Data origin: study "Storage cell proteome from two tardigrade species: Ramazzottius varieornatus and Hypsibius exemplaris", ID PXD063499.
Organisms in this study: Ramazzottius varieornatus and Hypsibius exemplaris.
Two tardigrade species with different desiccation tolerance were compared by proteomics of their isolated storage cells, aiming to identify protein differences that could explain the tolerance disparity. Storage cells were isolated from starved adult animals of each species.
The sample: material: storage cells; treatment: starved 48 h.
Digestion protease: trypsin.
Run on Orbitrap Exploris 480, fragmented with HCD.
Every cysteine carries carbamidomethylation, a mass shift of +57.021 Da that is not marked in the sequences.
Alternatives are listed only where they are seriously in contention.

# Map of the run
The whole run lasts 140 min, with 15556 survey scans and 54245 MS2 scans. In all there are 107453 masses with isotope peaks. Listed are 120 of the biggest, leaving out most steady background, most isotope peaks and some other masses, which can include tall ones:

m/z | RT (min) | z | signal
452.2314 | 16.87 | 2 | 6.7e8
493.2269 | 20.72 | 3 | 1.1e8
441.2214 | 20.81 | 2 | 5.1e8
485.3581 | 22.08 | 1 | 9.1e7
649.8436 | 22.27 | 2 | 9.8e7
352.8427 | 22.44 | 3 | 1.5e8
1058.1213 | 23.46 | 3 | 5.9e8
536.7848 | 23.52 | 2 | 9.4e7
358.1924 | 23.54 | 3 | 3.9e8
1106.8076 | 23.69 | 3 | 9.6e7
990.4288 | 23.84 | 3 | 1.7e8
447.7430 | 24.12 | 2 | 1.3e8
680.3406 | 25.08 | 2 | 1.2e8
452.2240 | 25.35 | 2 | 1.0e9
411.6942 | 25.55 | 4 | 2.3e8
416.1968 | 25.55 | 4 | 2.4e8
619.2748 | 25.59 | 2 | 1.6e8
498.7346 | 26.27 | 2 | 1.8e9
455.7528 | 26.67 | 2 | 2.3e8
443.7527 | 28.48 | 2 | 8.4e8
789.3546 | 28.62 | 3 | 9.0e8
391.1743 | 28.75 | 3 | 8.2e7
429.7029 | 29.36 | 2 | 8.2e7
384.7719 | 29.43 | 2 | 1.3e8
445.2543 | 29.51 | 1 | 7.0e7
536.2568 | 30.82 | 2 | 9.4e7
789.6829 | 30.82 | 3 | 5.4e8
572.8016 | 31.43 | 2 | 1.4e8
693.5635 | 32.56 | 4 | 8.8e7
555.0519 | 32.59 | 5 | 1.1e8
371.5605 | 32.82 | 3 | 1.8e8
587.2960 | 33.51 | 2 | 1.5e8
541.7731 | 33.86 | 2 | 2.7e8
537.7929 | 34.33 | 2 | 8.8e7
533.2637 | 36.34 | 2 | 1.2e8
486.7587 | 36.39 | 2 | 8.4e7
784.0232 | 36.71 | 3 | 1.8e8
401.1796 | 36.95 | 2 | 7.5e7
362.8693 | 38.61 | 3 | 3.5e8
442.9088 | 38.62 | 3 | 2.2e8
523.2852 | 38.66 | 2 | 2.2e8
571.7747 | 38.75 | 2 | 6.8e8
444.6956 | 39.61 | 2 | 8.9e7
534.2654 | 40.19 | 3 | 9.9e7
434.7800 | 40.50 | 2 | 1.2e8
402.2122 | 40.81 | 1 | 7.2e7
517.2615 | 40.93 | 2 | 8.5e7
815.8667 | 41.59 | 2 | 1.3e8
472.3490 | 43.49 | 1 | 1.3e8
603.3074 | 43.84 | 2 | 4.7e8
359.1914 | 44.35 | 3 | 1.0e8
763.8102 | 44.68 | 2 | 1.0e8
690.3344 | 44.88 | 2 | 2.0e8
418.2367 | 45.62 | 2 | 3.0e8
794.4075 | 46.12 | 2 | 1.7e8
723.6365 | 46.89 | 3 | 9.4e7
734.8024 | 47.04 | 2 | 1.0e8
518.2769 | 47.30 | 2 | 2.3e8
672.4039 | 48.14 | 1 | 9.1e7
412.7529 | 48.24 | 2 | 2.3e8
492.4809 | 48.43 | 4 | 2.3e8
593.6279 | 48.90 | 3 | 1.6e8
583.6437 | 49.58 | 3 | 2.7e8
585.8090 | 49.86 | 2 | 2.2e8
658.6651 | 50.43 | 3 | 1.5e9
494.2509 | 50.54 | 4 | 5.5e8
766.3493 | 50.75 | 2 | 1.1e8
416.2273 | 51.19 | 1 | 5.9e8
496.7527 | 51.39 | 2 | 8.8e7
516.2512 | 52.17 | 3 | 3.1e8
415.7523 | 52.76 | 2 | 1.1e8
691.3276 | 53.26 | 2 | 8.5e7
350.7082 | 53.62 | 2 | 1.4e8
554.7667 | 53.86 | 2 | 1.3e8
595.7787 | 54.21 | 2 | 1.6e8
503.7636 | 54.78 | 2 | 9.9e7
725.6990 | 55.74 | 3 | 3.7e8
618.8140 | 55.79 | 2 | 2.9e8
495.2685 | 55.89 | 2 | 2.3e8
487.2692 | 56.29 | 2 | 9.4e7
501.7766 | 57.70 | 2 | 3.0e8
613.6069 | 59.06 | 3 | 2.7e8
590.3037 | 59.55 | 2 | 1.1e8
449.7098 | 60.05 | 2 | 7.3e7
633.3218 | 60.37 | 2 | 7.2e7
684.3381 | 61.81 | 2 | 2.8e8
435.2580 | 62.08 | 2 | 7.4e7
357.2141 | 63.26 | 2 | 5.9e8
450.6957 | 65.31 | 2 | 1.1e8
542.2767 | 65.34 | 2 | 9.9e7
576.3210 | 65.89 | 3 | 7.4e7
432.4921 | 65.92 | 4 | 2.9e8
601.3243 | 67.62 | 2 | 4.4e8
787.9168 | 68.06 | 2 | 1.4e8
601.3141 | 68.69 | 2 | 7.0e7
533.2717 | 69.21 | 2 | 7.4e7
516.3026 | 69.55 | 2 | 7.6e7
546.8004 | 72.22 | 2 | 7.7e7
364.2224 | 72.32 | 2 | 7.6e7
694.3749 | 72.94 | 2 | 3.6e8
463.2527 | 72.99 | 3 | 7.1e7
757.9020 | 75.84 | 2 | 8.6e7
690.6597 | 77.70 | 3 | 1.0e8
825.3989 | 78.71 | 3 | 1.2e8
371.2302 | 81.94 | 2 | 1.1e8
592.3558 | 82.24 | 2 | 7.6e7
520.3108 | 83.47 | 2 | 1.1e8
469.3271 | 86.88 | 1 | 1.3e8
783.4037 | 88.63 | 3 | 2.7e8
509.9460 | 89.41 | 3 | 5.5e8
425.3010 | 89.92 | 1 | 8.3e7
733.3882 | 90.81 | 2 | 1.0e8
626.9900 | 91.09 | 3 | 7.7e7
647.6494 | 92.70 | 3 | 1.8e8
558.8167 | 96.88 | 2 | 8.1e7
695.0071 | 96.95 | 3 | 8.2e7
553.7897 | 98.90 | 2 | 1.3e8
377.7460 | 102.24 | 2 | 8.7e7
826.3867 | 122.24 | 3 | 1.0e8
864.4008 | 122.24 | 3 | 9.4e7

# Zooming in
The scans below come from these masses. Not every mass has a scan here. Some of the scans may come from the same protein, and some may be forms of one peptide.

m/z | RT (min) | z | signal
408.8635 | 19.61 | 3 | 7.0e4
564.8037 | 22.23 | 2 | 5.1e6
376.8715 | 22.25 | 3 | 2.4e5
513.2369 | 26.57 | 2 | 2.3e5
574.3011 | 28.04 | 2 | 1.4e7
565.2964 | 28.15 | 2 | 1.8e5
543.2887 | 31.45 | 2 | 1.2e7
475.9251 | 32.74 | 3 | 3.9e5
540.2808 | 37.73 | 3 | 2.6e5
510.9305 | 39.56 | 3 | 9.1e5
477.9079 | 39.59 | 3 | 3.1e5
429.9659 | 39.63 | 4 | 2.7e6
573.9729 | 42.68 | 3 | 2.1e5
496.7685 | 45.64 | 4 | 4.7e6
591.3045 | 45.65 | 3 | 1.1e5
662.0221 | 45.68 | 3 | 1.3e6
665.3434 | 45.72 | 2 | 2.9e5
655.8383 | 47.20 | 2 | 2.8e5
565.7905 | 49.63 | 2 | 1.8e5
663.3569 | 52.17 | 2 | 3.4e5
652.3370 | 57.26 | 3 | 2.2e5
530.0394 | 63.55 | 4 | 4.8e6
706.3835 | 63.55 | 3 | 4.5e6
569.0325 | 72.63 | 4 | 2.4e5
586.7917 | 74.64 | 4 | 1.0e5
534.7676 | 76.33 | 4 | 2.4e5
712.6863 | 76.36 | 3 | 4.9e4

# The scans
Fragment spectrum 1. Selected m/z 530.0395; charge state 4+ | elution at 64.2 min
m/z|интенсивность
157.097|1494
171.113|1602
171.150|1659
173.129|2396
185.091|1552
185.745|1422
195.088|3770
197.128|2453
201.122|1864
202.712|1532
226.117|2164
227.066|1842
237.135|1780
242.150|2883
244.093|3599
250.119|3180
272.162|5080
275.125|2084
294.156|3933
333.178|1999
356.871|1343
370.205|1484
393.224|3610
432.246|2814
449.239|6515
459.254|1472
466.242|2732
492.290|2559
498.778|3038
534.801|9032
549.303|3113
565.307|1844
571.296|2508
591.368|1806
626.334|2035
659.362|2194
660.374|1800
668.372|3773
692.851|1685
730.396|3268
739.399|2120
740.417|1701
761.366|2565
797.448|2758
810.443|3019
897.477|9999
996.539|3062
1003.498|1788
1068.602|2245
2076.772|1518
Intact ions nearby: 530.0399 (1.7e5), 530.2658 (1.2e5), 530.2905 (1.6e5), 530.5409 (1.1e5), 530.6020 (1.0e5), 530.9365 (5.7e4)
Assignment: AAVVGHVVADTTVSAAHVVADK, probable
Fragment matches: b3+ at 242.150, int VGH at 294.156, y3+ at 333.178, y7++ at 370.205, int VVGH at 393.224, y4+ at 432.246, y9++ at 449.239, y10++ at 498.778, y11++ at 549.303, y6+ at 668.372, y14++ at 692.851, y7+ at 739.399, y8+ at 810.443, y9+ at 897.477, y10+ at 996.539

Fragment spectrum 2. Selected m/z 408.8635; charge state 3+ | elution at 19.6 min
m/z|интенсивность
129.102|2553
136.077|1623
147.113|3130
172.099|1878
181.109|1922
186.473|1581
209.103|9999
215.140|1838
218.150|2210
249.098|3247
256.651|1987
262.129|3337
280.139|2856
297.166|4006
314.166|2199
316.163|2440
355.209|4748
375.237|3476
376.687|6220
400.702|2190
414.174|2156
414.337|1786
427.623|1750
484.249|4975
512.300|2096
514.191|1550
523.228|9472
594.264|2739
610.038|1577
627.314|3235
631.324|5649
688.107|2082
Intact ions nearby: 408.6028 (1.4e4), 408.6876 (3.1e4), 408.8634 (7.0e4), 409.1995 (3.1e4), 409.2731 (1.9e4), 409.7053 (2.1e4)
Assignment: HAAQDAFEHAK, secure
Fragment matches: y1-H2O+ at 129.102, y1+ at 147.113, a2+ at 181.109, b2+ at 209.103, y2+ at 218.150, b3-H2O+ at 262.129, b3+ at 280.139, y5++ at 316.163, y3+ at 355.209, int FEH at 414.174, y4+ at 484.249, b5+ at 523.228, b6+ at 594.264, y5+ at 631.324

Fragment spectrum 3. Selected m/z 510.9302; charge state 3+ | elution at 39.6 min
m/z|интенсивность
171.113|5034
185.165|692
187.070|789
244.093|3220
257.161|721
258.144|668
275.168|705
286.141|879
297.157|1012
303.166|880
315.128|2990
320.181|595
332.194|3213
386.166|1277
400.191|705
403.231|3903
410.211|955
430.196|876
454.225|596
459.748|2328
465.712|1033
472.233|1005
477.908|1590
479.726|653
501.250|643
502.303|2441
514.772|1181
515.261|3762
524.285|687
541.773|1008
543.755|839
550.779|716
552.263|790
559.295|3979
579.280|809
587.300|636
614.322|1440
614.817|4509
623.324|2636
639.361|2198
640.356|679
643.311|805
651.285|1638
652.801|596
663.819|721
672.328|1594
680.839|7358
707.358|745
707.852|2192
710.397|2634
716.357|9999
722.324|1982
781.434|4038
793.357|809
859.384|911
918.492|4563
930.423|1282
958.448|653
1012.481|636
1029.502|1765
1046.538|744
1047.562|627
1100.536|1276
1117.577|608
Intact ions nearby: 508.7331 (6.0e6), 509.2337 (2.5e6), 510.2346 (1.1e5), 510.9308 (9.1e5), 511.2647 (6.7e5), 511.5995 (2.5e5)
Assignment: VADQAQHAAHVAGQK, secure
Fragment matches: b2+ at 171.113, int AD at 187.070, int DQ at 244.093, y2-H2O+ at 257.161, a3+ at 258.144, y2+ at 275.168, b3+ at 286.141, int ADQ at 315.128, y6++ at 320.181, y3+ at 332.194, int ADQA at 386.166, y4+ at 403.231, y9++ at 459.748, y14+++ at 477.908, y5+ at 502.303, y10-NH3++ at 515.261, y11-NH3++ at 550.779, y11++ at 559.295, y12-NH3++ at 614.817, y12++ at 623.324, y6+ at 639.361, y13-NH3++ at 672.328, y13++ at 680.839, y14-H2O++ at 707.358, y14-NH3++ at 707.852, y7+ at 710.397, y14++ at 716.357, y8+ at 781.434, y9+ at 918.492, b10+ at 1029.502, y10+ at 1046.538, y11+ at 1117.577

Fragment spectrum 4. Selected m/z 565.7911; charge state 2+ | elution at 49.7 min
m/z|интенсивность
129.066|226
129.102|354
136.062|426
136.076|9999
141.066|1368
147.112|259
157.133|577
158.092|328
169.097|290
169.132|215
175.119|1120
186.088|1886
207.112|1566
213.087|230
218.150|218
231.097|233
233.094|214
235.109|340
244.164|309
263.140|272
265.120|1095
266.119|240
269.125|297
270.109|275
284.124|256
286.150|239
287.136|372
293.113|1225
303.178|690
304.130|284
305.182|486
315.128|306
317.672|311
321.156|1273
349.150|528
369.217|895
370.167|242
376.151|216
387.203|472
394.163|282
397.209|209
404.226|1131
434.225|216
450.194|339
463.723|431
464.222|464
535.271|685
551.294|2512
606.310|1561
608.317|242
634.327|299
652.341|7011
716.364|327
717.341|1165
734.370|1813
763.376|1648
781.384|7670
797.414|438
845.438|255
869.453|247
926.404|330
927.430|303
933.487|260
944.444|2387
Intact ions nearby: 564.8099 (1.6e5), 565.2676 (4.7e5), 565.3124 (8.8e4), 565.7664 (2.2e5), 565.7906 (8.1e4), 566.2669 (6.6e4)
Assignment: (-17.03)-QTAIQATESAK, probable
Fragment matches: y1-H2O+ at 129.102, y1+ at 147.112, b2+ at 213.087, y2+ at 218.150, b3+ at 284.124, y3+ at 305.182, a4+ at 369.217, b4+ at 397.209, y4+ at 434.225, y5+ at 535.271, y6+ at 606.310, y7-H2O+ at 716.364, y7-NH3+ at 717.341, y7+ at 734.370
Apparently also in the isolation window: GGAYETFTQR [z=2] - y1+ at 175.119, b3+ at 186.088, y2+ at 303.178, b4+ at 349.150, y3+ at 404.226, y4+ at 551.294, y5+ at 652.341, y6+ at 781.384, y7+ at 944.444

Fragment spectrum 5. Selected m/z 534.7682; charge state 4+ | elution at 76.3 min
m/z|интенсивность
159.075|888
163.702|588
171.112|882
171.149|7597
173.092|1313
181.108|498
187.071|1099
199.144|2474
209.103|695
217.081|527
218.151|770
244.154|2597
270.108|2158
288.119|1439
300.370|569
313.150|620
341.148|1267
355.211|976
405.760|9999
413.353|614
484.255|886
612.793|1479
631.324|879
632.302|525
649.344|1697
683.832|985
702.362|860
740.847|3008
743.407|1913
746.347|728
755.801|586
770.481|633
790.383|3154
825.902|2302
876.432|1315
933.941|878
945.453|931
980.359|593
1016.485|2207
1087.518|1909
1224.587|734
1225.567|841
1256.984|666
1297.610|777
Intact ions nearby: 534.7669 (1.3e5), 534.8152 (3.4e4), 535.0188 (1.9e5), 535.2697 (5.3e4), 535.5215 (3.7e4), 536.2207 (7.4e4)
Compared with scan 2, this peptide measures about 911.48 Da heavier. Recurring here: that scan's y2+, y3+, y4+ and y5+.
Assignment: VVADTAVNAAHAAQDAFEHAK, secure
Fragment matches: int AD-CO at 159.075, int VA at 171.112, a2+ at 171.149, int TA at 173.092, int AH-CO at 181.108, int AD at 187.071, b2+ at 199.144, int AH at 209.103, y2+ at 218.151, int ADT-H2O at 270.108, int ADT at 288.119, y3+ at 355.211, y4+ at 484.255, y11++ at 612.793, y5+ at 631.324, y13++ at 683.832, y6+ at 702.362, y14++ at 740.847, y15++ at 790.383, y16++ at 825.902, y17++ at 876.432, y18++ at 933.941, y8+ at 945.453, y9+ at 1016.485, y10+ at 1087.518, y11+ at 1224.587

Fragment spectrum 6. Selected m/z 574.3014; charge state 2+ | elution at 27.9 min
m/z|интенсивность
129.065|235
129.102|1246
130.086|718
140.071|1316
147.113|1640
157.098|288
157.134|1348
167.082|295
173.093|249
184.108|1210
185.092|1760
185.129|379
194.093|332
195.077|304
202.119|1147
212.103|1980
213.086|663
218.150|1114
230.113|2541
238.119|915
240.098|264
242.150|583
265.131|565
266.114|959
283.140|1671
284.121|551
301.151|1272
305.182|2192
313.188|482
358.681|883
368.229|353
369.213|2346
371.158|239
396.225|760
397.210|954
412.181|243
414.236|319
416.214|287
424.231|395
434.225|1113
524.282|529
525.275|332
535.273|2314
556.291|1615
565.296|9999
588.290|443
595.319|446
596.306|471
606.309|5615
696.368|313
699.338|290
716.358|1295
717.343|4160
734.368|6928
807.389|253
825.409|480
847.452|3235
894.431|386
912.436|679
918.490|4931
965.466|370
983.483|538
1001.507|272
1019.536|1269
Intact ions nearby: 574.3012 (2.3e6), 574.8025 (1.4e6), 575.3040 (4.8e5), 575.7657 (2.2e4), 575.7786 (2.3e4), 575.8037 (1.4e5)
Relative to scan 4, this peptide measures about 17.02 Da heavier. The peaks in common include scan 4's y1+, y2+, y3+, y4+, y5+, y6+ and y7+. Shifted by that mass: that scan's b2+ to 230.113, b3+ to 301.151, b4+ to 414.236.
Assignment: QTAIQATESAK, secure
Fragment matches: y1-H2O+ at 129.102, y1-NH3+ at 130.086, y1+ at 147.113, int AI-CO at 157.134, int TA at 173.093, int AI at 185.129, a2+ at 202.119, b2-H2O+ at 212.103, b2-NH3+ at 213.086, y2+ at 218.150, b2+ at 230.113, int IQ at 242.150, b3-H2O+ at 283.140, b3-NH3+ at 284.121, b3+ at 301.151, y3+ at 305.182, int AIQ at 313.188, y7-H2O++ at 358.681, b4-H2O+ at 396.225, b4-NH3+ at 397.210, b4+ at 414.236, y4-H2O+ at 416.214, y8++ at 424.231, y4+ at 434.225, b5-H2O+ at 524.282, y5+ at 535.273, parent-H2O++ at 565.296, b6-H2O+ at 595.319, b6-NH3+ at 596.306, y6+ at 606.309, b7-H2O+ at 696.368, y7-H2O+ at 716.358, y7-NH3+ at 717.343, y7+ at 734.368, b8-H2O+ at 825.409, y8+ at 847.452, b9-H2O+ at 912.436, y9+ at 918.490, b10-H2O+ at 983.483, y10+ at 1019.536

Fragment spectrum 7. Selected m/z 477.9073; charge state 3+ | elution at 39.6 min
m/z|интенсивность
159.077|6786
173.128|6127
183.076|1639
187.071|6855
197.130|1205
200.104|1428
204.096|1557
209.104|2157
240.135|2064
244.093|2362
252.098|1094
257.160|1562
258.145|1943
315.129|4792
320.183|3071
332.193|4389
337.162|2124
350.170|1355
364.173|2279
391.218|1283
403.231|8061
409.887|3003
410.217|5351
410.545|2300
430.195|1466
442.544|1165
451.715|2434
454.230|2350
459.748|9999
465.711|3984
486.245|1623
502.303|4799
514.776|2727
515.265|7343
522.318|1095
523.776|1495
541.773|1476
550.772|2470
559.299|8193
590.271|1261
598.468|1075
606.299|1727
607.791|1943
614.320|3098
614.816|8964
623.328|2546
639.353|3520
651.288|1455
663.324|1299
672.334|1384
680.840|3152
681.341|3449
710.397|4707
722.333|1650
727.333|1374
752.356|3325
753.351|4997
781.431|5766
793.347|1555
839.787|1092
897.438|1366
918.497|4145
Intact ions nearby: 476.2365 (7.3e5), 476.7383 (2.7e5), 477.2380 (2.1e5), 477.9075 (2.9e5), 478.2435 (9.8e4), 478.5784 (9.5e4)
Compared with scan 3, this peptide measures about 99.07 Da lighter. The two peak together, so the shorter may have broken off the longer in the ion source. Recurring here: scan 3's y6++, y7+, y8+, y9+, y9++, y11++, y12++ and y13++. Shifted by that mass: scan 3's b3+ to 187.071 (b2+ here).
Assignment: ADQAQHAAHVAGQK, secure
Fragment matches: a2+ at 159.077, b2+ at 187.071, int QA at 200.104, int HA at 209.104, int DQ at 244.093, y2-H2O+ at 257.160, y2-NH3+ at 258.145, b3+ at 315.129, y6++ at 320.183, y3+ at 332.193, int AQH at 337.162, y8++ at 391.218, y4+ at 403.231, y13+++ at 454.230, y9++ at 459.748, b9++ at 465.711, y5+ at 502.303, y10-NH3++ at 515.265, y10++ at 523.776, b11++ at 550.772, y11++ at 559.299, y12-NH3++ at 614.816, y12++ at 623.328, y6+ at 639.353, b6+ at 651.288, y13-NH3++ at 672.334, y13++ at 680.840, y13++ isotope at 681.341, y7+ at 710.397, b7+ at 722.333, y8+ at 781.431, b8+ at 793.347, y9+ at 918.497

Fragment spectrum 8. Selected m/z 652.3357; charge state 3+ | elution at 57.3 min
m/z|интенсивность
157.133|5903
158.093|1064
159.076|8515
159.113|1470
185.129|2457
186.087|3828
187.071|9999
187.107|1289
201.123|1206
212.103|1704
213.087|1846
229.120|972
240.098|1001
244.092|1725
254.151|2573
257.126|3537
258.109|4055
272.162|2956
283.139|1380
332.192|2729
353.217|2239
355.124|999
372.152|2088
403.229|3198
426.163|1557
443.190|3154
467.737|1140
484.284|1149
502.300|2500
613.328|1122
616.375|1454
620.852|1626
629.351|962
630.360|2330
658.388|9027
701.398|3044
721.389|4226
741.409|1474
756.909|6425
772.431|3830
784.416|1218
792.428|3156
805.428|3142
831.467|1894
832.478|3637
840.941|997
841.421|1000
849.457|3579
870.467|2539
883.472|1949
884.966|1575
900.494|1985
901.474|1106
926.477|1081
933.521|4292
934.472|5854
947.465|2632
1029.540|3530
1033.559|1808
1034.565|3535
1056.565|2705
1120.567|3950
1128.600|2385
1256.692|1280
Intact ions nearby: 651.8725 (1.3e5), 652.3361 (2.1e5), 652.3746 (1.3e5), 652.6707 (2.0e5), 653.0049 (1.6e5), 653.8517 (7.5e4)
Assignment: DAANAAGQKVEQAAQVAGQK, secure
Fragment matches: int AN-CO at 158.093, a2+ at 159.076, int AN at 186.087, b2+ at 187.071, int VE-CO at 201.123, int VE at 229.120, b3-H2O+ at 240.098, int AAN at 257.126, b3+ at 258.109, y3+ at 332.192, b4-NH3+ at 355.124, b4+ at 372.152, y4+ at 403.229, b5-NH3+ at 426.163, b5+ at 443.190, y5+ at 502.300, y6-NH3+ at 613.328, y6+ at 630.360, y7+ at 701.398, y14++ at 721.389, y15++ at 756.909, y8+ at 772.431, y16++ at 792.428, y17-NH3++ at 840.941, y17++ at 849.457, y9-NH3+ at 883.472, y18++ at 884.966, y9+ at 900.494, b10+ at 926.477, y10+ at 1029.540, y11+ at 1128.600, y12+ at 1256.692

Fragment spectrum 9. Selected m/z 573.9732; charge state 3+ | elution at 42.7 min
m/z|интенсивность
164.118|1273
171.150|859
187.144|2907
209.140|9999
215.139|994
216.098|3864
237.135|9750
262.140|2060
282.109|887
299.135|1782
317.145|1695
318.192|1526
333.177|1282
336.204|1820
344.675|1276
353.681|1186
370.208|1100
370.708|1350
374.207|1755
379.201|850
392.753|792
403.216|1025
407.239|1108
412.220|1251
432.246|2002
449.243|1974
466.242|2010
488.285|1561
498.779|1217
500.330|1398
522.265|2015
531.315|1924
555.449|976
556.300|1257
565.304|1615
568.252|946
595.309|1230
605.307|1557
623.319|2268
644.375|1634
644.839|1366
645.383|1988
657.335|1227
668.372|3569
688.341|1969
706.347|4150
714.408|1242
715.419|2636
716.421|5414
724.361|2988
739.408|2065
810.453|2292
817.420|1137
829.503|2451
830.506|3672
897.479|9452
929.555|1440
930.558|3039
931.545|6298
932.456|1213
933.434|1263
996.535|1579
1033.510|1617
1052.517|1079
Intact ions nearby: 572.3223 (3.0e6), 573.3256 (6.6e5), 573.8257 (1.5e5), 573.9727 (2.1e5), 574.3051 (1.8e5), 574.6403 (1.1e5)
Relative to scan 1, this peptide measures about 397.23 Da lighter. Recurring here: scan 1's y6+, y7+, y7++, y8+, y9+, y9++, y10+ and y10++.
Assignment: HVVADTTVSAAHVVADK, secure
Fragment matches: a2+ at 209.140, b2+ at 237.135, y2+ at 262.140, b3-H2O+ at 318.192, y3+ at 333.177, b3+ at 336.204, b7-H2O++ at 353.681, y7++ at 370.208, b8-H2O++ at 403.216, b4+ at 407.239, b8++ at 412.220, y4+ at 432.246, y9++ at 449.243, y10++ at 498.779, b5+ at 522.265, y5+ at 531.315, b12++ at 595.309, b6-H2O+ at 605.307, b6+ at 623.319, b13++ at 644.839, y13++ at 657.335, y6+ at 668.372, b7-H2O+ at 706.347, b7+ at 724.361, y7+ at 739.408, y8+ at 810.453, y9+ at 897.479, y10+ at 996.535

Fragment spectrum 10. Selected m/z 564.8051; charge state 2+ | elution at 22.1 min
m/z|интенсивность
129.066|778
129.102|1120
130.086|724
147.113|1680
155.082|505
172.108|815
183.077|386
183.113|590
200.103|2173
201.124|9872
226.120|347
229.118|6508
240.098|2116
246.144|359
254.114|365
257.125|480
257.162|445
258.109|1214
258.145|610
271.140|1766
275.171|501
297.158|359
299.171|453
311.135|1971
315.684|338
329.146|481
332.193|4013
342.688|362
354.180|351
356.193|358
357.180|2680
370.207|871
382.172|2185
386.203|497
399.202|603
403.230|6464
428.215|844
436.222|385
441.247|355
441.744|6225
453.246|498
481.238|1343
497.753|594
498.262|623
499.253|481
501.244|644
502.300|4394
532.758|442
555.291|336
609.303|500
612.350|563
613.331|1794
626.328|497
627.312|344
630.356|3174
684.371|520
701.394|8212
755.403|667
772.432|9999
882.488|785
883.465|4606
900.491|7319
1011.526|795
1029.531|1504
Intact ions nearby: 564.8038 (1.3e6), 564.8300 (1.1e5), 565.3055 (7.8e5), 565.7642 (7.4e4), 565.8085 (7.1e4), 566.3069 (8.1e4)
Relative to scan 8, this peptide measures about 826.39 Da lighter. Recurring here: scan 8's y3+, y4+, y5+, y6+, y7+, y8+, y9+ and y10+.
Assignment: VEQAAQVAGQK, secure
Fragment matches: int AG at 129.066, y1-H2O+ at 129.102, y1-NH3+ at 130.086, y1+ at 147.113, int QA-CO at 172.108, int QA at 200.103, a2+ at 201.124, b2+ at 229.118, int EQ-H2O at 240.098, int AGQ at 257.125, y2-H2O+ at 257.162, int EQ at 258.109, y2-NH3+ at 258.145, int QAA at 271.140, y2+ at 275.171, int AQV at 299.171, int EQA-H2O at 311.135, y6++ at 315.684, int EQA at 329.146, y3+ at 332.193, y7-NH3++ at 342.688, int QVAG at 356.193, b3+ at 357.180, int AAQV at 370.207, y4-NH3+ at 386.203, int QAAQ at 399.202, y4+ at 403.230, b4+ at 428.215, b5-H2O+ at 481.238, b5+ at 499.253, y5+ at 502.300, b6-H2O+ at 609.303, y6-NH3+ at 613.331, b6+ at 627.312, y6+ at 630.356, y7-NH3+ at 684.371, y7+ at 701.394, y8-NH3+ at 755.403, y8+ at 772.432, y9-NH3+ at 883.465, y9+ at 900.491, y10-H2O+ at 1011.526, y10+ at 1029.531

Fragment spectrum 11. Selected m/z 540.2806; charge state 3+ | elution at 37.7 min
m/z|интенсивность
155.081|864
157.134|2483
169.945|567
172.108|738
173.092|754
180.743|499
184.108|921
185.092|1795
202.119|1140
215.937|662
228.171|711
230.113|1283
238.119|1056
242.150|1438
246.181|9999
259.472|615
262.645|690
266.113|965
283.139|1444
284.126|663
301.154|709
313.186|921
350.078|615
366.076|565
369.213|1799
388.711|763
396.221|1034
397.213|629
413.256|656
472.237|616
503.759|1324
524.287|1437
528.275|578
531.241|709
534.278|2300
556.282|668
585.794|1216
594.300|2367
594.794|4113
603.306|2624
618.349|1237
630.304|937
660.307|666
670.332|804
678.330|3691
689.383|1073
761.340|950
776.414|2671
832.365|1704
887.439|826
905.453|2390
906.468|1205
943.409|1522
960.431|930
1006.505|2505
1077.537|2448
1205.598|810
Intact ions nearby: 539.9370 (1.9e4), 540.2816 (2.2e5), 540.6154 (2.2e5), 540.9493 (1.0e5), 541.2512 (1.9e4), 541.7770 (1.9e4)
Compared with scan 6, this peptide measures about 471.23 Da heavier. Shared peaks include scan 6's b2+ and b3+. Shifted by that mass: that scan's y1+ to 618.349 (y5+ here), y2+ to 689.383 (y6+ here), y3+ to 776.414 (y7+ here), y4+ to 905.453 (y8+ here), y5+ to 1006.505 (y9+ here).
Assignment: QTAIQATESAKEDVK, secure
Fragment matches: int TA-H2O at 155.081, int TA at 173.092, a2+ at 202.119, y2-H2O+ at 228.171, b2+ at 230.113, int IQ at 242.150, y2+ at 246.181, b3-H2O+ at 283.139, b3-NH3+ at 284.126, b3+ at 301.154, int AIQ at 313.186, y7++ at 388.711, b4-H2O+ at 396.221, b4-NH3+ at 397.213, y4-H2O+ at 472.237, y9++ at 503.759, b5-H2O+ at 524.287, parent-H2O+++ at 534.278, b11-H2O++ at 556.282, y11-H2O++ at 594.300, y11-NH3++ at 594.794, y11++ at 603.306, y5+ at 618.349, b13-H2O++ at 678.330, y6+ at 689.383, y7+ at 776.414, y8-H2O+ at 887.439, y8+ at 905.453, y9+ at 1006.505, y10+ at 1077.537, y11+ at 1205.598

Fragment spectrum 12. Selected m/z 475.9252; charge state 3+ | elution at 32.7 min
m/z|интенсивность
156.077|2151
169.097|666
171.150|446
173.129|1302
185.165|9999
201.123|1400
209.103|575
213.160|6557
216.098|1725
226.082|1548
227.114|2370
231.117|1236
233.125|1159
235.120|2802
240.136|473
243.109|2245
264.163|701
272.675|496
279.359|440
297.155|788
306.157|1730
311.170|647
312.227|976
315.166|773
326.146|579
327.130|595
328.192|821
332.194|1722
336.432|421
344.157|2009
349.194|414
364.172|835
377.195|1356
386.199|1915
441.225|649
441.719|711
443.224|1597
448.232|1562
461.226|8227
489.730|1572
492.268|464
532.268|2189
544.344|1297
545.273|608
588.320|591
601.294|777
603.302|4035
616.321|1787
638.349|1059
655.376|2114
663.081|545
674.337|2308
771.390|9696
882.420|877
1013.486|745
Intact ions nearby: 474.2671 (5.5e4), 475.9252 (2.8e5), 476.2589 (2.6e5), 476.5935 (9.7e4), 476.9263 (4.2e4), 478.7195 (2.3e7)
Assignment: IVVTNQPAAAPHAH, secure
Fragment matches: y1+ at 156.077, int PA at 169.097, int VT-CO at 173.129, a2+ at 185.165, int VT at 201.123, y2-H2O+ at 209.103, b2+ at 213.160, int TN at 216.098, y2+ at 227.114, y4++ at 231.117, int PH at 235.120, int PAA at 240.136, int NQ at 243.109, int QPA at 297.155, int APH at 306.157, int PAAA at 311.170, b3+ at 312.227, int VTN at 315.166, int TNQ-H2O at 326.146, int TNQ at 344.157, y3+ at 364.172, int AAPH at 377.195, y8++ at 386.199, y9-NH3++ at 441.719, int VTNQ at 443.224, y4+ at 461.226, y5+ at 532.268, y6+ at 603.302, b6-NH3+ at 638.349, b6+ at 655.376, y7+ at 674.337, y8+ at 771.390, y9-NH3+ at 882.420, y10+ at 1013.486

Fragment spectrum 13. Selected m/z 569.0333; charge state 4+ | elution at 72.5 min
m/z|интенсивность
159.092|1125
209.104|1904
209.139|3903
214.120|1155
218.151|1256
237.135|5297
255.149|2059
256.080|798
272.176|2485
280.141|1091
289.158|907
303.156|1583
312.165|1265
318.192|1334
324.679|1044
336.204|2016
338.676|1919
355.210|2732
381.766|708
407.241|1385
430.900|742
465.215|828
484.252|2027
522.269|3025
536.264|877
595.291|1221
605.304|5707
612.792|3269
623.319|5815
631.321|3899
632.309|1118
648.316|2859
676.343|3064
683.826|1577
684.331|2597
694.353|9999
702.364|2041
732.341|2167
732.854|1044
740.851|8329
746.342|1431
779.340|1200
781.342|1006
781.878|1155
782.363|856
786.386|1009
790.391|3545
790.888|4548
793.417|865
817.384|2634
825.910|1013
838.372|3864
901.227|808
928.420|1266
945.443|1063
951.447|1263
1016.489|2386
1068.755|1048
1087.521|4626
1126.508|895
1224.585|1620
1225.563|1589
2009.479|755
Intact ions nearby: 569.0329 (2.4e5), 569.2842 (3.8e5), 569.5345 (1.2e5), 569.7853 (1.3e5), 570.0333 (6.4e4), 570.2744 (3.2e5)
Relative to scan 5, this peptide measures about 137.06 Da heavier. The peaks in common include that scan's y9+, y10+, y11+, y11++, y13++, y14++, y15++ and y16++. Moved by the same mass: that scan's b2+ to 336.204 (b3+ here).
Assignment: HVVADTAVNAAHAAQDAFEHAK, secure
Fragment matches: int AH at 209.104, a2+ at 209.139, int VN at 214.120, y2+ at 218.151, b2+ at 237.135, int AAH at 280.141, b6-H2O++ at 303.156, b6++ at 312.165, b3-H2O+ at 318.192, b3+ at 336.204, b7-H2O++ at 338.676, y3+ at 355.210, b4+ at 407.241, y4+ at 484.252, b5+ at 522.269, b6-H2O+ at 605.304, y11++ at 612.792, b6+ at 623.319, y5+ at 631.321, y12++ at 648.316, b7-H2O+ at 676.343, y13++ at 683.826, y13++ isotope at 684.331, b7+ at 694.353, y6+ at 702.364, y14-NH3++ at 732.341, y14++ at 740.851, y15-NH3++ at 781.878, b16++ at 786.386, y15++ at 790.391, y15++ isotope at 790.888, b8+ at 793.417, y7+ at 817.384, y16++ at 825.910, y8-NH3+ at 928.420, y8+ at 945.443, b19-NH3++ at 951.447, y9+ at 1016.489, y10+ at 1087.521, y11+ at 1224.585

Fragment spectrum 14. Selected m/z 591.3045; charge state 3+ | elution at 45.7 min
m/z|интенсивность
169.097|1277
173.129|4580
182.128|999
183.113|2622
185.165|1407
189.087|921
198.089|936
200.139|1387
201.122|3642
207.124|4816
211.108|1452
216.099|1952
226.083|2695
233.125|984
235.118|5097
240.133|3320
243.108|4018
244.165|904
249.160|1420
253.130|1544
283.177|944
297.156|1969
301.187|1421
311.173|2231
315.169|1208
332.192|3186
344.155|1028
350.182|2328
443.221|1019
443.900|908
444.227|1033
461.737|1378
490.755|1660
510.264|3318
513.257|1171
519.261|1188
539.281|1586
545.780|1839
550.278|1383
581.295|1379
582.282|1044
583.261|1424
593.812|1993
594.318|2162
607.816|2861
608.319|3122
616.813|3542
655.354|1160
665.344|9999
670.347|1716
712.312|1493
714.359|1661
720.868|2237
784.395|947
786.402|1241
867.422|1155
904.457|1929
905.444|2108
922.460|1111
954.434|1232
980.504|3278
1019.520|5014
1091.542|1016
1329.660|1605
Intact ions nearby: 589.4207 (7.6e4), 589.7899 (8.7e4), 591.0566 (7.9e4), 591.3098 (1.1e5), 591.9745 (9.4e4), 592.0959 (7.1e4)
Assignment: VTNQPAAAPHAHNLPHP, secure
Fragment matches: int PA at 169.097, a2+ at 173.129, b2-H2O+ at 183.113, int TN-H2O at 198.089, b2+ at 201.122, int TN at 216.099, y2-H2O+ at 235.118, int PAA at 240.133, int NQ at 243.108, y2+ at 253.130, b3-H2O+ at 297.156, int PAAA at 311.173, b3+ at 315.169, int TNQ at 344.155, y3+ at 350.182, b4+ at 443.221, y8++ at 461.737, y9++ at 510.264, y10++ at 545.780, y11++ at 581.295, y12++ at 616.813, y13++ at 665.344, y6+ at 714.359, y14-NH3++ at 720.868, y15++ at 786.402, y8-NH3+ at 905.444, y8+ at 922.460, y9+ at 1019.520, y13+ at 1329.660

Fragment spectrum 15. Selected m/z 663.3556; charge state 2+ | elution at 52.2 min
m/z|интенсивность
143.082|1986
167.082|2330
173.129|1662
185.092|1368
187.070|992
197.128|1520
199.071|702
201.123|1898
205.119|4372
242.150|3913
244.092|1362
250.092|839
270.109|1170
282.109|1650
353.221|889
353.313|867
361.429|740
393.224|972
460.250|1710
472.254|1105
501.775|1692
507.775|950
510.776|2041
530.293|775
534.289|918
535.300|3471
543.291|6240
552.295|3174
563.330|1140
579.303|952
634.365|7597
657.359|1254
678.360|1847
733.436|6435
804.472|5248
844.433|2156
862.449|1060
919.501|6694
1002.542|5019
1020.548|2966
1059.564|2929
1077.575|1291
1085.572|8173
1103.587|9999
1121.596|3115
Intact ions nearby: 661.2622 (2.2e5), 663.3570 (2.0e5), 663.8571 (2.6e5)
Assignment: AAVVGHVVADTTVS, secure
Fragment matches: b2+ at 143.082, int TV-CO at 173.129, int AD at 187.070, int TV at 201.123, y2+ at 205.119, b3+ at 242.150, int VVGH at 393.224, b10++ at 460.250, b11-H2O++ at 501.775, b11++ at 510.776, b6+ at 535.300, b12-H2O++ at 552.295, b7+ at 634.365, b8+ at 733.436, b9+ at 804.472, b10+ at 919.501, b11-H2O+ at 1002.542, b11+ at 1020.548, b12-H2O+ at 1103.587, b12+ at 1121.596

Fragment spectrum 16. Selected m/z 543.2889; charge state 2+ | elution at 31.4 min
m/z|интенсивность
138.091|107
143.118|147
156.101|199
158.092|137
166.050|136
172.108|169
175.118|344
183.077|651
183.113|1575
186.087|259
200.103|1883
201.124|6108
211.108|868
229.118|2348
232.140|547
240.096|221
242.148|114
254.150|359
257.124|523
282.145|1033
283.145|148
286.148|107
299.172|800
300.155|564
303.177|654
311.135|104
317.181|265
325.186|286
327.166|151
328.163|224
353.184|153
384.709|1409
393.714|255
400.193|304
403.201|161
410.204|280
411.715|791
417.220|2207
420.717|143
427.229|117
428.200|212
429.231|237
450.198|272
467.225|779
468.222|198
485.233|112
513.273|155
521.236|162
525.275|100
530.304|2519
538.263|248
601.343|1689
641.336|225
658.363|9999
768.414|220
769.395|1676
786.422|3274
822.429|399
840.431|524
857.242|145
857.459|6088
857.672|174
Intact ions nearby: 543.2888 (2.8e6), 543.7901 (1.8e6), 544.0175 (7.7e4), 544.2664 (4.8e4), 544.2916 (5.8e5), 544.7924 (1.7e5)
Assignment: EVAQGAINAGR, secure
Fragment matches: y1-NH3+ at 158.092, int AQ-CO at 172.108, y1+ at 175.118, int QG at 186.087, int AQ at 200.103, a2+ at 201.124, b2-H2O+ at 211.108, b2+ at 229.118, y2+ at 232.140, int GAI at 242.148, int AQG at 257.124, b3-H2O+ at 282.145, y3-NH3+ at 286.148, int VAQ at 299.172, b3+ at 300.155, y3+ at 303.177, int AQGA at 328.163, y8++ at 393.714, y4-NH3+ at 400.193, b4-H2O+ at 410.204, y4+ at 417.220, y9-NH3++ at 420.717, y9++ at 429.231, b5-H2O+ at 467.225, b5+ at 485.233, y5-NH3+ at 513.273, y5+ at 530.304, b6-H2O+ at 538.263, y6+ at 601.343, y7-NH3+ at 641.336, y7+ at 658.363, y8-NH3+ at 769.395, y8+ at 786.422, y9-NH3+ at 840.431, y9+ at 857.459

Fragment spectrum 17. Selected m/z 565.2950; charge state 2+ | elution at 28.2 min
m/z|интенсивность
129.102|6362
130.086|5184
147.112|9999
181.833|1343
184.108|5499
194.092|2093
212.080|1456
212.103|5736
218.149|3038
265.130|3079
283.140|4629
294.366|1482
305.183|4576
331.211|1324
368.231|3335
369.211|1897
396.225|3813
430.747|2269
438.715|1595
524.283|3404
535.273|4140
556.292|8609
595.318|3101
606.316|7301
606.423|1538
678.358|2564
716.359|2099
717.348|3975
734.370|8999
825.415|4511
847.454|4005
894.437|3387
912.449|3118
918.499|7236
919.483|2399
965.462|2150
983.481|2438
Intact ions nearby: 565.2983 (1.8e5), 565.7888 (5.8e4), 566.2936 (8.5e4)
Against scan 6, this peptide measures about 18.01 Da lighter. Recurring here: scan 6's y1+, y2+, y3+, y5+, y6+, y7+, y8+ and y9+. Moved by the same mass: that scan's b2+ to 212.103, b3+ to 283.140, b4+ to 396.225.
Assignment: QT(-18.01)AIQATESAK, probable
Fragment matches: y1-H2O+ at 129.102, y1-NH3+ at 130.086, y1+ at 147.112, a2+ at 184.108, b2-H2O+ at 194.092, b2+ at 212.103, y2+ at 218.149, b3-H2O+ at 265.130, b3+ at 283.140, y3+ at 305.183, a4+ at 368.231, b4+ at 396.225, b5+ at 524.283, y5+ at 535.273, parent-H2O++ at 556.292, b6+ at 595.318, y6+ at 606.316, b7-H2O+ at 678.358, y7-H2O+ at 716.359, y7-NH3+ at 717.348, y7+ at 734.370, b8+ at 825.415, y8+ at 847.454, b9-H2O+ at 894.437, b9+ at 912.449, y9+ at 918.499, b10-H2O+ at 965.462, b10+ at 983.481

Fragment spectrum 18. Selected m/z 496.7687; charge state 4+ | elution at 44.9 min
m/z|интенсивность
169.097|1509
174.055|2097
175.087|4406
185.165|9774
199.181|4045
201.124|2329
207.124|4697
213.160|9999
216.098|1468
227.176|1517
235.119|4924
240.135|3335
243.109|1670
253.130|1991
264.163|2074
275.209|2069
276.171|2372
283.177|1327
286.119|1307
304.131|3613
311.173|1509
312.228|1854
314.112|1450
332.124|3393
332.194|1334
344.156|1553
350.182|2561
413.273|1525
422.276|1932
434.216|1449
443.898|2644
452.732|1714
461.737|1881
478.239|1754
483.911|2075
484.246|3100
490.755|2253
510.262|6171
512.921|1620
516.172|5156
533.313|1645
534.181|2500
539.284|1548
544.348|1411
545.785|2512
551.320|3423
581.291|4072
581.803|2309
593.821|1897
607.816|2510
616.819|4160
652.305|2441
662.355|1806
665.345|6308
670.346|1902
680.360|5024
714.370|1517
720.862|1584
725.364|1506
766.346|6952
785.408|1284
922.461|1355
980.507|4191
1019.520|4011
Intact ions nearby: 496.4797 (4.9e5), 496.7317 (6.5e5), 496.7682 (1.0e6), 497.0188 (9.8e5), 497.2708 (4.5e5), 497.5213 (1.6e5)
Compared with scan 14, the neutral mass is about 212.15 Da heavier. Shared peaks include that scan's y6+, y8+, y8++, y9+, y9++, y10++, y12++ and y13++. Moved by the same mass: scan 14's b2+ to 413.273 (b4+ here).
Assignment: IVVTNQPAAAPHAHNLPHP, secure
Fragment matches: a2+ at 185.165, b2+ at 213.160, y2-H2O+ at 235.119, int PAA at 240.135, y2+ at 253.130, int PAAA at 311.173, b3+ at 312.228, int TNQ at 344.156, y3+ at 350.182, b4+ at 413.273, y13+++ at 443.898, y8++ at 461.737, y9++ at 510.262, y10++ at 545.785, y12++ at 616.819, y13++ at 665.345, int PHAHNL at 670.346, y6+ at 714.370, y14-NH3++ at 720.862, y7+ at 785.408, y8+ at 922.461, y9+ at 1019.520

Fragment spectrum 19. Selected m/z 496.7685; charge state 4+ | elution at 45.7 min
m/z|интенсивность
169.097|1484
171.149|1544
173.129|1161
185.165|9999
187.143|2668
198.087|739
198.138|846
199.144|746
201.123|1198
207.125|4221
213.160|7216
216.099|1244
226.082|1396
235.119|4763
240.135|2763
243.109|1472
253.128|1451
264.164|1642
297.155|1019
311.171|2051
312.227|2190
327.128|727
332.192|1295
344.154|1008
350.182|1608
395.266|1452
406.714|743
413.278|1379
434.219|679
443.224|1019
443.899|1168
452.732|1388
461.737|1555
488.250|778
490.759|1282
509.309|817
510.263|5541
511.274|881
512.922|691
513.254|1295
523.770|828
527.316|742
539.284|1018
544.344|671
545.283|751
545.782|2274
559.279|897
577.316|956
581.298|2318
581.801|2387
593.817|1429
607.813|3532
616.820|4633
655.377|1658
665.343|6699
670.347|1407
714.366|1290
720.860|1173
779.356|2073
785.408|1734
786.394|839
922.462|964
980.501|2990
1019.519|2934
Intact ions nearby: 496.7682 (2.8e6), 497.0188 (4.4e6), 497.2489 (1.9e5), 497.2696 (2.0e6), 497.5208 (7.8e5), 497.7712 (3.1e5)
Same precursor as scan 18. Recurring here: scan 18's y8+, y8++, y9+, y9++, y10++, y12++, y13++ and y13+++.
Assignment: IVVTNQPAAAPHAHNLPHP, secure
Fragment matches: int PA at 169.097, int VV-CO at 171.149, int VT-CO at 173.129, a2+ at 185.165, int TN-H2O at 198.087, int VV at 199.144, int VT at 201.123, b2+ at 213.160, int TN at 216.099, y2-H2O+ at 235.119, int PAA at 240.135, int NQ at 243.109, y2+ at 253.128, int QPA at 297.155, int PAAA at 311.171, b3+ at 312.227, int TNQ at 344.154, y3+ at 350.182, b4-H2O+ at 395.266, b4+ at 413.278, int VTNQ at 443.224, y13+++ at 443.899, y8++ at 461.737, b5-H2O+ at 509.309, y9++ at 510.263, b5+ at 527.316, int PAAAPH at 545.283, y10++ at 545.782, y5+ at 577.316, y11++ at 581.298, y11++ isotope at 581.801, y12++ at 616.820, b6+ at 655.377, y13++ at 665.343, y6+ at 714.366, y14-NH3++ at 720.860, y7+ at 785.408, y15++ at 786.394, y8+ at 922.462, y9+ at 1019.519

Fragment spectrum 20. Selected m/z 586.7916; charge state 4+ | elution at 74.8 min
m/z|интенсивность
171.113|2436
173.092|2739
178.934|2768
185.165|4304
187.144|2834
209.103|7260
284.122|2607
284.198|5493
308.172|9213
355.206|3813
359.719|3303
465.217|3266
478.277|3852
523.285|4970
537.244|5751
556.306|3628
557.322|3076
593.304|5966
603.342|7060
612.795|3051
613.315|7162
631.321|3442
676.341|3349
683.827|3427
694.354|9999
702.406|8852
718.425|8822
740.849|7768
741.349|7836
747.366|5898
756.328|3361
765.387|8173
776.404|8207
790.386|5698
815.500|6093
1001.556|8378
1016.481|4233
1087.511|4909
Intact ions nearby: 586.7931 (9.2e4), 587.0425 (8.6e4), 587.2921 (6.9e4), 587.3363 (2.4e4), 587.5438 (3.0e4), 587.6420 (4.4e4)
Compared with scan 13, the neutral mass is about 71.03 Da heavier. Recurring here: that scan's y3+, y5+, y9+, y10+, y11++, y13++, y14++ and y15++. Shifted by that mass: that scan's b2+ to 308.172 (b3+ here), b4+ to 478.277 (b5+ here), b5+ to 593.304 (b6+ here), b6+ to 694.354 (b7+ here), b7+ to 765.387 (b8+ here).
Assignment: AHVVADTAVNAAHAAQDAFEHAK, secure
Fragment matches: int VA at 171.113, int TA at 173.092, b2+ at 209.103, b3+ at 308.172, y3+ at 355.206, b5+ at 478.277, b6+ at 593.304, y11++ at 612.795, y5-H2O+ at 613.315, y5+ at 631.321, b7-H2O+ at 676.341, y13++ at 683.827, b7+ at 694.354, y14++ at 740.849, y14++ isotope at 741.349, b8+ at 765.387, y15++ at 790.386, y9+ at 1016.481, y10+ at 1087.511

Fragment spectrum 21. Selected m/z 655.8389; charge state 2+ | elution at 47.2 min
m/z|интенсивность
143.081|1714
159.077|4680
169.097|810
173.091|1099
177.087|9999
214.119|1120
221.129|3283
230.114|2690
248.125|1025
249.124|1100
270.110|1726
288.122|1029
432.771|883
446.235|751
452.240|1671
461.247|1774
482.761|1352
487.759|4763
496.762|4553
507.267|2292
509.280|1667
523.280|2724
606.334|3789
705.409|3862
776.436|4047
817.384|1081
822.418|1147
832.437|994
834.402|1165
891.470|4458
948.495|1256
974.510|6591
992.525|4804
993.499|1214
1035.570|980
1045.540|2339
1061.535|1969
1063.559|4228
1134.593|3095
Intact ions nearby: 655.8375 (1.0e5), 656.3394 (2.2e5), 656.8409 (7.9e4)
Assignment: AAAVGHVVADTAASA, secure
Fragment matches: b2+ at 143.081, y2-H2O+ at 159.077, int TA at 173.091, y2+ at 177.087, b3+ at 214.119, y3-H2O+ at 230.114, y3+ at 248.125, b10++ at 446.235, b11-H2O++ at 487.759, b11++ at 496.762, b6+ at 507.267, b12-H2O++ at 523.280, b7+ at 606.334, b8+ at 705.409, b9+ at 776.436, b10+ at 891.470, b11-H2O+ at 974.510, b11+ at 992.525, b12-H2O+ at 1045.540, b12+ at 1063.559, b13+ at 1134.593

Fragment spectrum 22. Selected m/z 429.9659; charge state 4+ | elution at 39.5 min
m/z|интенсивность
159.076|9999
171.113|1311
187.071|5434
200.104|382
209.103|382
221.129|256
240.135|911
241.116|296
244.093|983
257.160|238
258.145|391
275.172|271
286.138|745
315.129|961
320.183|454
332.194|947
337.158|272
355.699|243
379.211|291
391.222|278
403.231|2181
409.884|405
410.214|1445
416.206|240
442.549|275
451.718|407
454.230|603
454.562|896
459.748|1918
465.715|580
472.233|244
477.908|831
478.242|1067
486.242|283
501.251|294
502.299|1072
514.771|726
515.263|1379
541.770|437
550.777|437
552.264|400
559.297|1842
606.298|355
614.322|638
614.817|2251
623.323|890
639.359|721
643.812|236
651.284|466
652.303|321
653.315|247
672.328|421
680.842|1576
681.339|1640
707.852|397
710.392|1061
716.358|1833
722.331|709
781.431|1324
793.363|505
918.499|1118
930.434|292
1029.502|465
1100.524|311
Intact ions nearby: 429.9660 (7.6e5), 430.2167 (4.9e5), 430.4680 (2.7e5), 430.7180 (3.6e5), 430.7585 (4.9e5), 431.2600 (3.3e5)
Against scan 3, this peptide measures about 186.07 Da heavier. Recurring here: scan 3's y8+, y9+, y9++, y11++, y12++, y13++, y14++ and y14+++.
Assignment: DAVADQAQHAAHVAGQK, secure
Fragment matches: a2+ at 159.076, int AV at 171.113, b2+ at 187.071, int QA at 200.104, int HA at 209.103, int DQ at 244.093, y2-H2O+ at 257.160, a3+ at 258.145, y2+ at 275.172, b3+ at 286.138, int ADQ at 315.129, y6++ at 320.183, y3+ at 332.194, y7++ at 355.699, int AAHV at 379.211, y8++ at 391.222, y4+ at 403.231, y13+++ at 454.230, y13+++ isotope at 454.562, y9++ at 459.748, y14+++ at 477.908, y14+++ isotope at 478.242, y5+ at 502.299, y10-NH3++ at 515.263, y11++ at 559.297, y12-NH3++ at 614.817, y12++ at 623.323, y6+ at 639.359, y13-NH3++ at 672.328, y13++ at 680.842, y13++ isotope at 681.339, y14-NH3++ at 707.852, y7+ at 710.392, y14++ at 716.358, y8+ at 781.431, y9+ at 918.499

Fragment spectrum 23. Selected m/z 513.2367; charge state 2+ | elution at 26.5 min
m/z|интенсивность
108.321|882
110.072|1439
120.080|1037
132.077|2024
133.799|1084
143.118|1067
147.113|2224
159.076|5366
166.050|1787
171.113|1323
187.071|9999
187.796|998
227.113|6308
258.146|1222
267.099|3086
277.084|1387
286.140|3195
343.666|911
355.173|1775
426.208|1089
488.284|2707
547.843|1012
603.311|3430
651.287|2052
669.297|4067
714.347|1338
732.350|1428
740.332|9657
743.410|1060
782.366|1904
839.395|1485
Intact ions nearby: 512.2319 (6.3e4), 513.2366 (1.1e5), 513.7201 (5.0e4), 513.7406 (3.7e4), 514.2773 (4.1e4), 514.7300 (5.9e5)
Assignment: DAVADQAQHA, secure
Fragment matches: H immonium at 110.072, int AV-CO at 143.118, a2+ at 159.076, int AV at 171.113, b2+ at 187.071, y2+ at 227.113, a3+ at 258.146, b3+ at 286.140, y3+ at 355.173, y4+ at 426.208, y6-H2O+ at 651.287, y6+ at 669.297, y7+ at 740.332, y8+ at 839.395

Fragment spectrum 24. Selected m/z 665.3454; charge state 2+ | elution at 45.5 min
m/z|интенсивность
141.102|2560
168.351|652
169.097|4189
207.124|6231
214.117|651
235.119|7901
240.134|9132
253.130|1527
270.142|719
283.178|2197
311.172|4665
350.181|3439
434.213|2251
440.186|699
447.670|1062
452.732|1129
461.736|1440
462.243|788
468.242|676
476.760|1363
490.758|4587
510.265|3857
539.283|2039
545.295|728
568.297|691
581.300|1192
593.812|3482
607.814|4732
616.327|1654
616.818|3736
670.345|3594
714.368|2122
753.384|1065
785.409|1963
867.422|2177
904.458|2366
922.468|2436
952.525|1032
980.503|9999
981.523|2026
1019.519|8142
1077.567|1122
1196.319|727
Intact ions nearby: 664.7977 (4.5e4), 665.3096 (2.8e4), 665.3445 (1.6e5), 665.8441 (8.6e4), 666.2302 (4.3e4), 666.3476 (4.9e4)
Relative to scan 14, the neutral mass is about 442.22 Da lighter. The peaks in common include that scan's y3+, y6+, y8+, y8++, y9+, y9++, y11++ and y12++.
Assignment: PAAAPHAHNLPHP, secure
Fragment matches: a2+ at 141.102, b2+ at 169.097, int AAA at 214.117, y2-H2O+ at 235.119, b3+ at 240.134, y2+ at 253.130, a4+ at 283.178, b4+ at 311.172, y3+ at 350.181, b9++ at 434.213, y8++ at 461.736, int HNLP at 462.243, b10++ at 490.758, y9++ at 510.265, b11++ at 539.283, y11++ at 581.300, b12++ at 607.814, b7+ at 616.327, y12++ at 616.818, int PHAHNL at 670.345, y6+ at 714.368, b8+ at 753.384, y7+ at 785.409, b9+ at 867.422, y8+ at 922.468, b10+ at 980.503, y9+ at 1019.519, b11+ at 1077.567

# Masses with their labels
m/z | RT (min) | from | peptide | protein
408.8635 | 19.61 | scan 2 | HAAQDAFEHAK | LEA5 (A0A1D1W653)
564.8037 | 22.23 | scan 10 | VEQAAQVAGQK | LEA5 (A0A1D1W653)
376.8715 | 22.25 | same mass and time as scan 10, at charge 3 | VEQAAQVAGQK | LEA5 (A0A1D1W653)
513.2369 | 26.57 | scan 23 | DAVADQAQHA | LEA5 (A0A1D1W653)
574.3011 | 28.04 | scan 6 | QTAIQATESAK | LEA5 (A0A1D1W653)
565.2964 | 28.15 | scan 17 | QT(-18.01)AIQATESAK | LEA5 (A0A1D1W653)
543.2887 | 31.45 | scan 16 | EVAQGAINAGR | LEA5 (A0A1D1W653)
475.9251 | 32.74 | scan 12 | IVVTNQPAAAPHAH | LEA5 (A0A1D1W653)
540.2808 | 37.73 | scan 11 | QTAIQATESAKEDVK | LEA5 (A0A1D1W653)
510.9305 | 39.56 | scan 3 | VADQAQHAAHVAGQK | LEA5 (A0A1D1W653)
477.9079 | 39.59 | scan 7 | ADQAQHAAHVAGQK | LEA5 (A0A1D1W653)
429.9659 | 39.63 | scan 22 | DAVADQAQHAAHVAGQK | LEA5 (A0A1D1W653)
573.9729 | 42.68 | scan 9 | HVVADTTVSAAHVVADK | LEA5 (A0A1D1W653)
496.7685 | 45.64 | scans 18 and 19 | IVVTNQPAAAPHAHNLPHP | LEA5 (A0A1D1W653)
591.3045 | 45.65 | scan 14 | VTNQPAAAPHAHNLPHP | LEA5 (A0A1D1W653)
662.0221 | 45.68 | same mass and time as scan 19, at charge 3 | IVVTNQPAAAPHAHNLPHP | LEA5 (A0A1D1W653)
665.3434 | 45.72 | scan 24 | PAAAPHAHNLPHP | LEA5 (A0A1D1W653)
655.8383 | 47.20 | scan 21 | AAAVGHVVADTAASA | LEA5 (A0A1D1W653)
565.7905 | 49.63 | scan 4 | (-17.03)-QTAIQATESAK | LEA5 (A0A1D1W653)
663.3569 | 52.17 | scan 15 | AAVVGHVVADTTVS | LEA5 (A0A1D1W653)
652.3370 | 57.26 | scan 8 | DAANAAGQKVEQAAQVAGQK | LEA5 (A0A1D1W653)
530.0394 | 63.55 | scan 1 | AAVVGHVVADTTVSAAHVVADK | LEA5 (A0A1D1W653)
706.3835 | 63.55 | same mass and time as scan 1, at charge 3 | AAVVGHVVADTTVSAAHVVADK | LEA5 (A0A1D1W653)
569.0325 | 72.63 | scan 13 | HVVADTAVNAAHAAQDAFEHAK | LEA5 (A0A1D1W653)
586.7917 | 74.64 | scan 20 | AHVVADTAVNAAHAAQDAFEHAK | LEA5 (A0A1D1W653)
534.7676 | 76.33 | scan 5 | VVADTAVNAAHAAQDAFEHAK | LEA5 (A0A1D1W653)
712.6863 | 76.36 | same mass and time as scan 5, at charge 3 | VVADTAVNAAHAAQDAFEHAK | LEA5 (A0A1D1W653)

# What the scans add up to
- Scans 1, 2, 3, 4, 5, 6, 7, 8, 9, 10, 11, 12, 13, 14, 15, 16, 17, 18, 19, 20, 21, 22, 23 and 24: 21 peptides of LEA5 (RvY_18026-1, A0A1D1W653). These scans cover residues 393-487, 522-538, 552-562 and 639-657 of its 657 residues.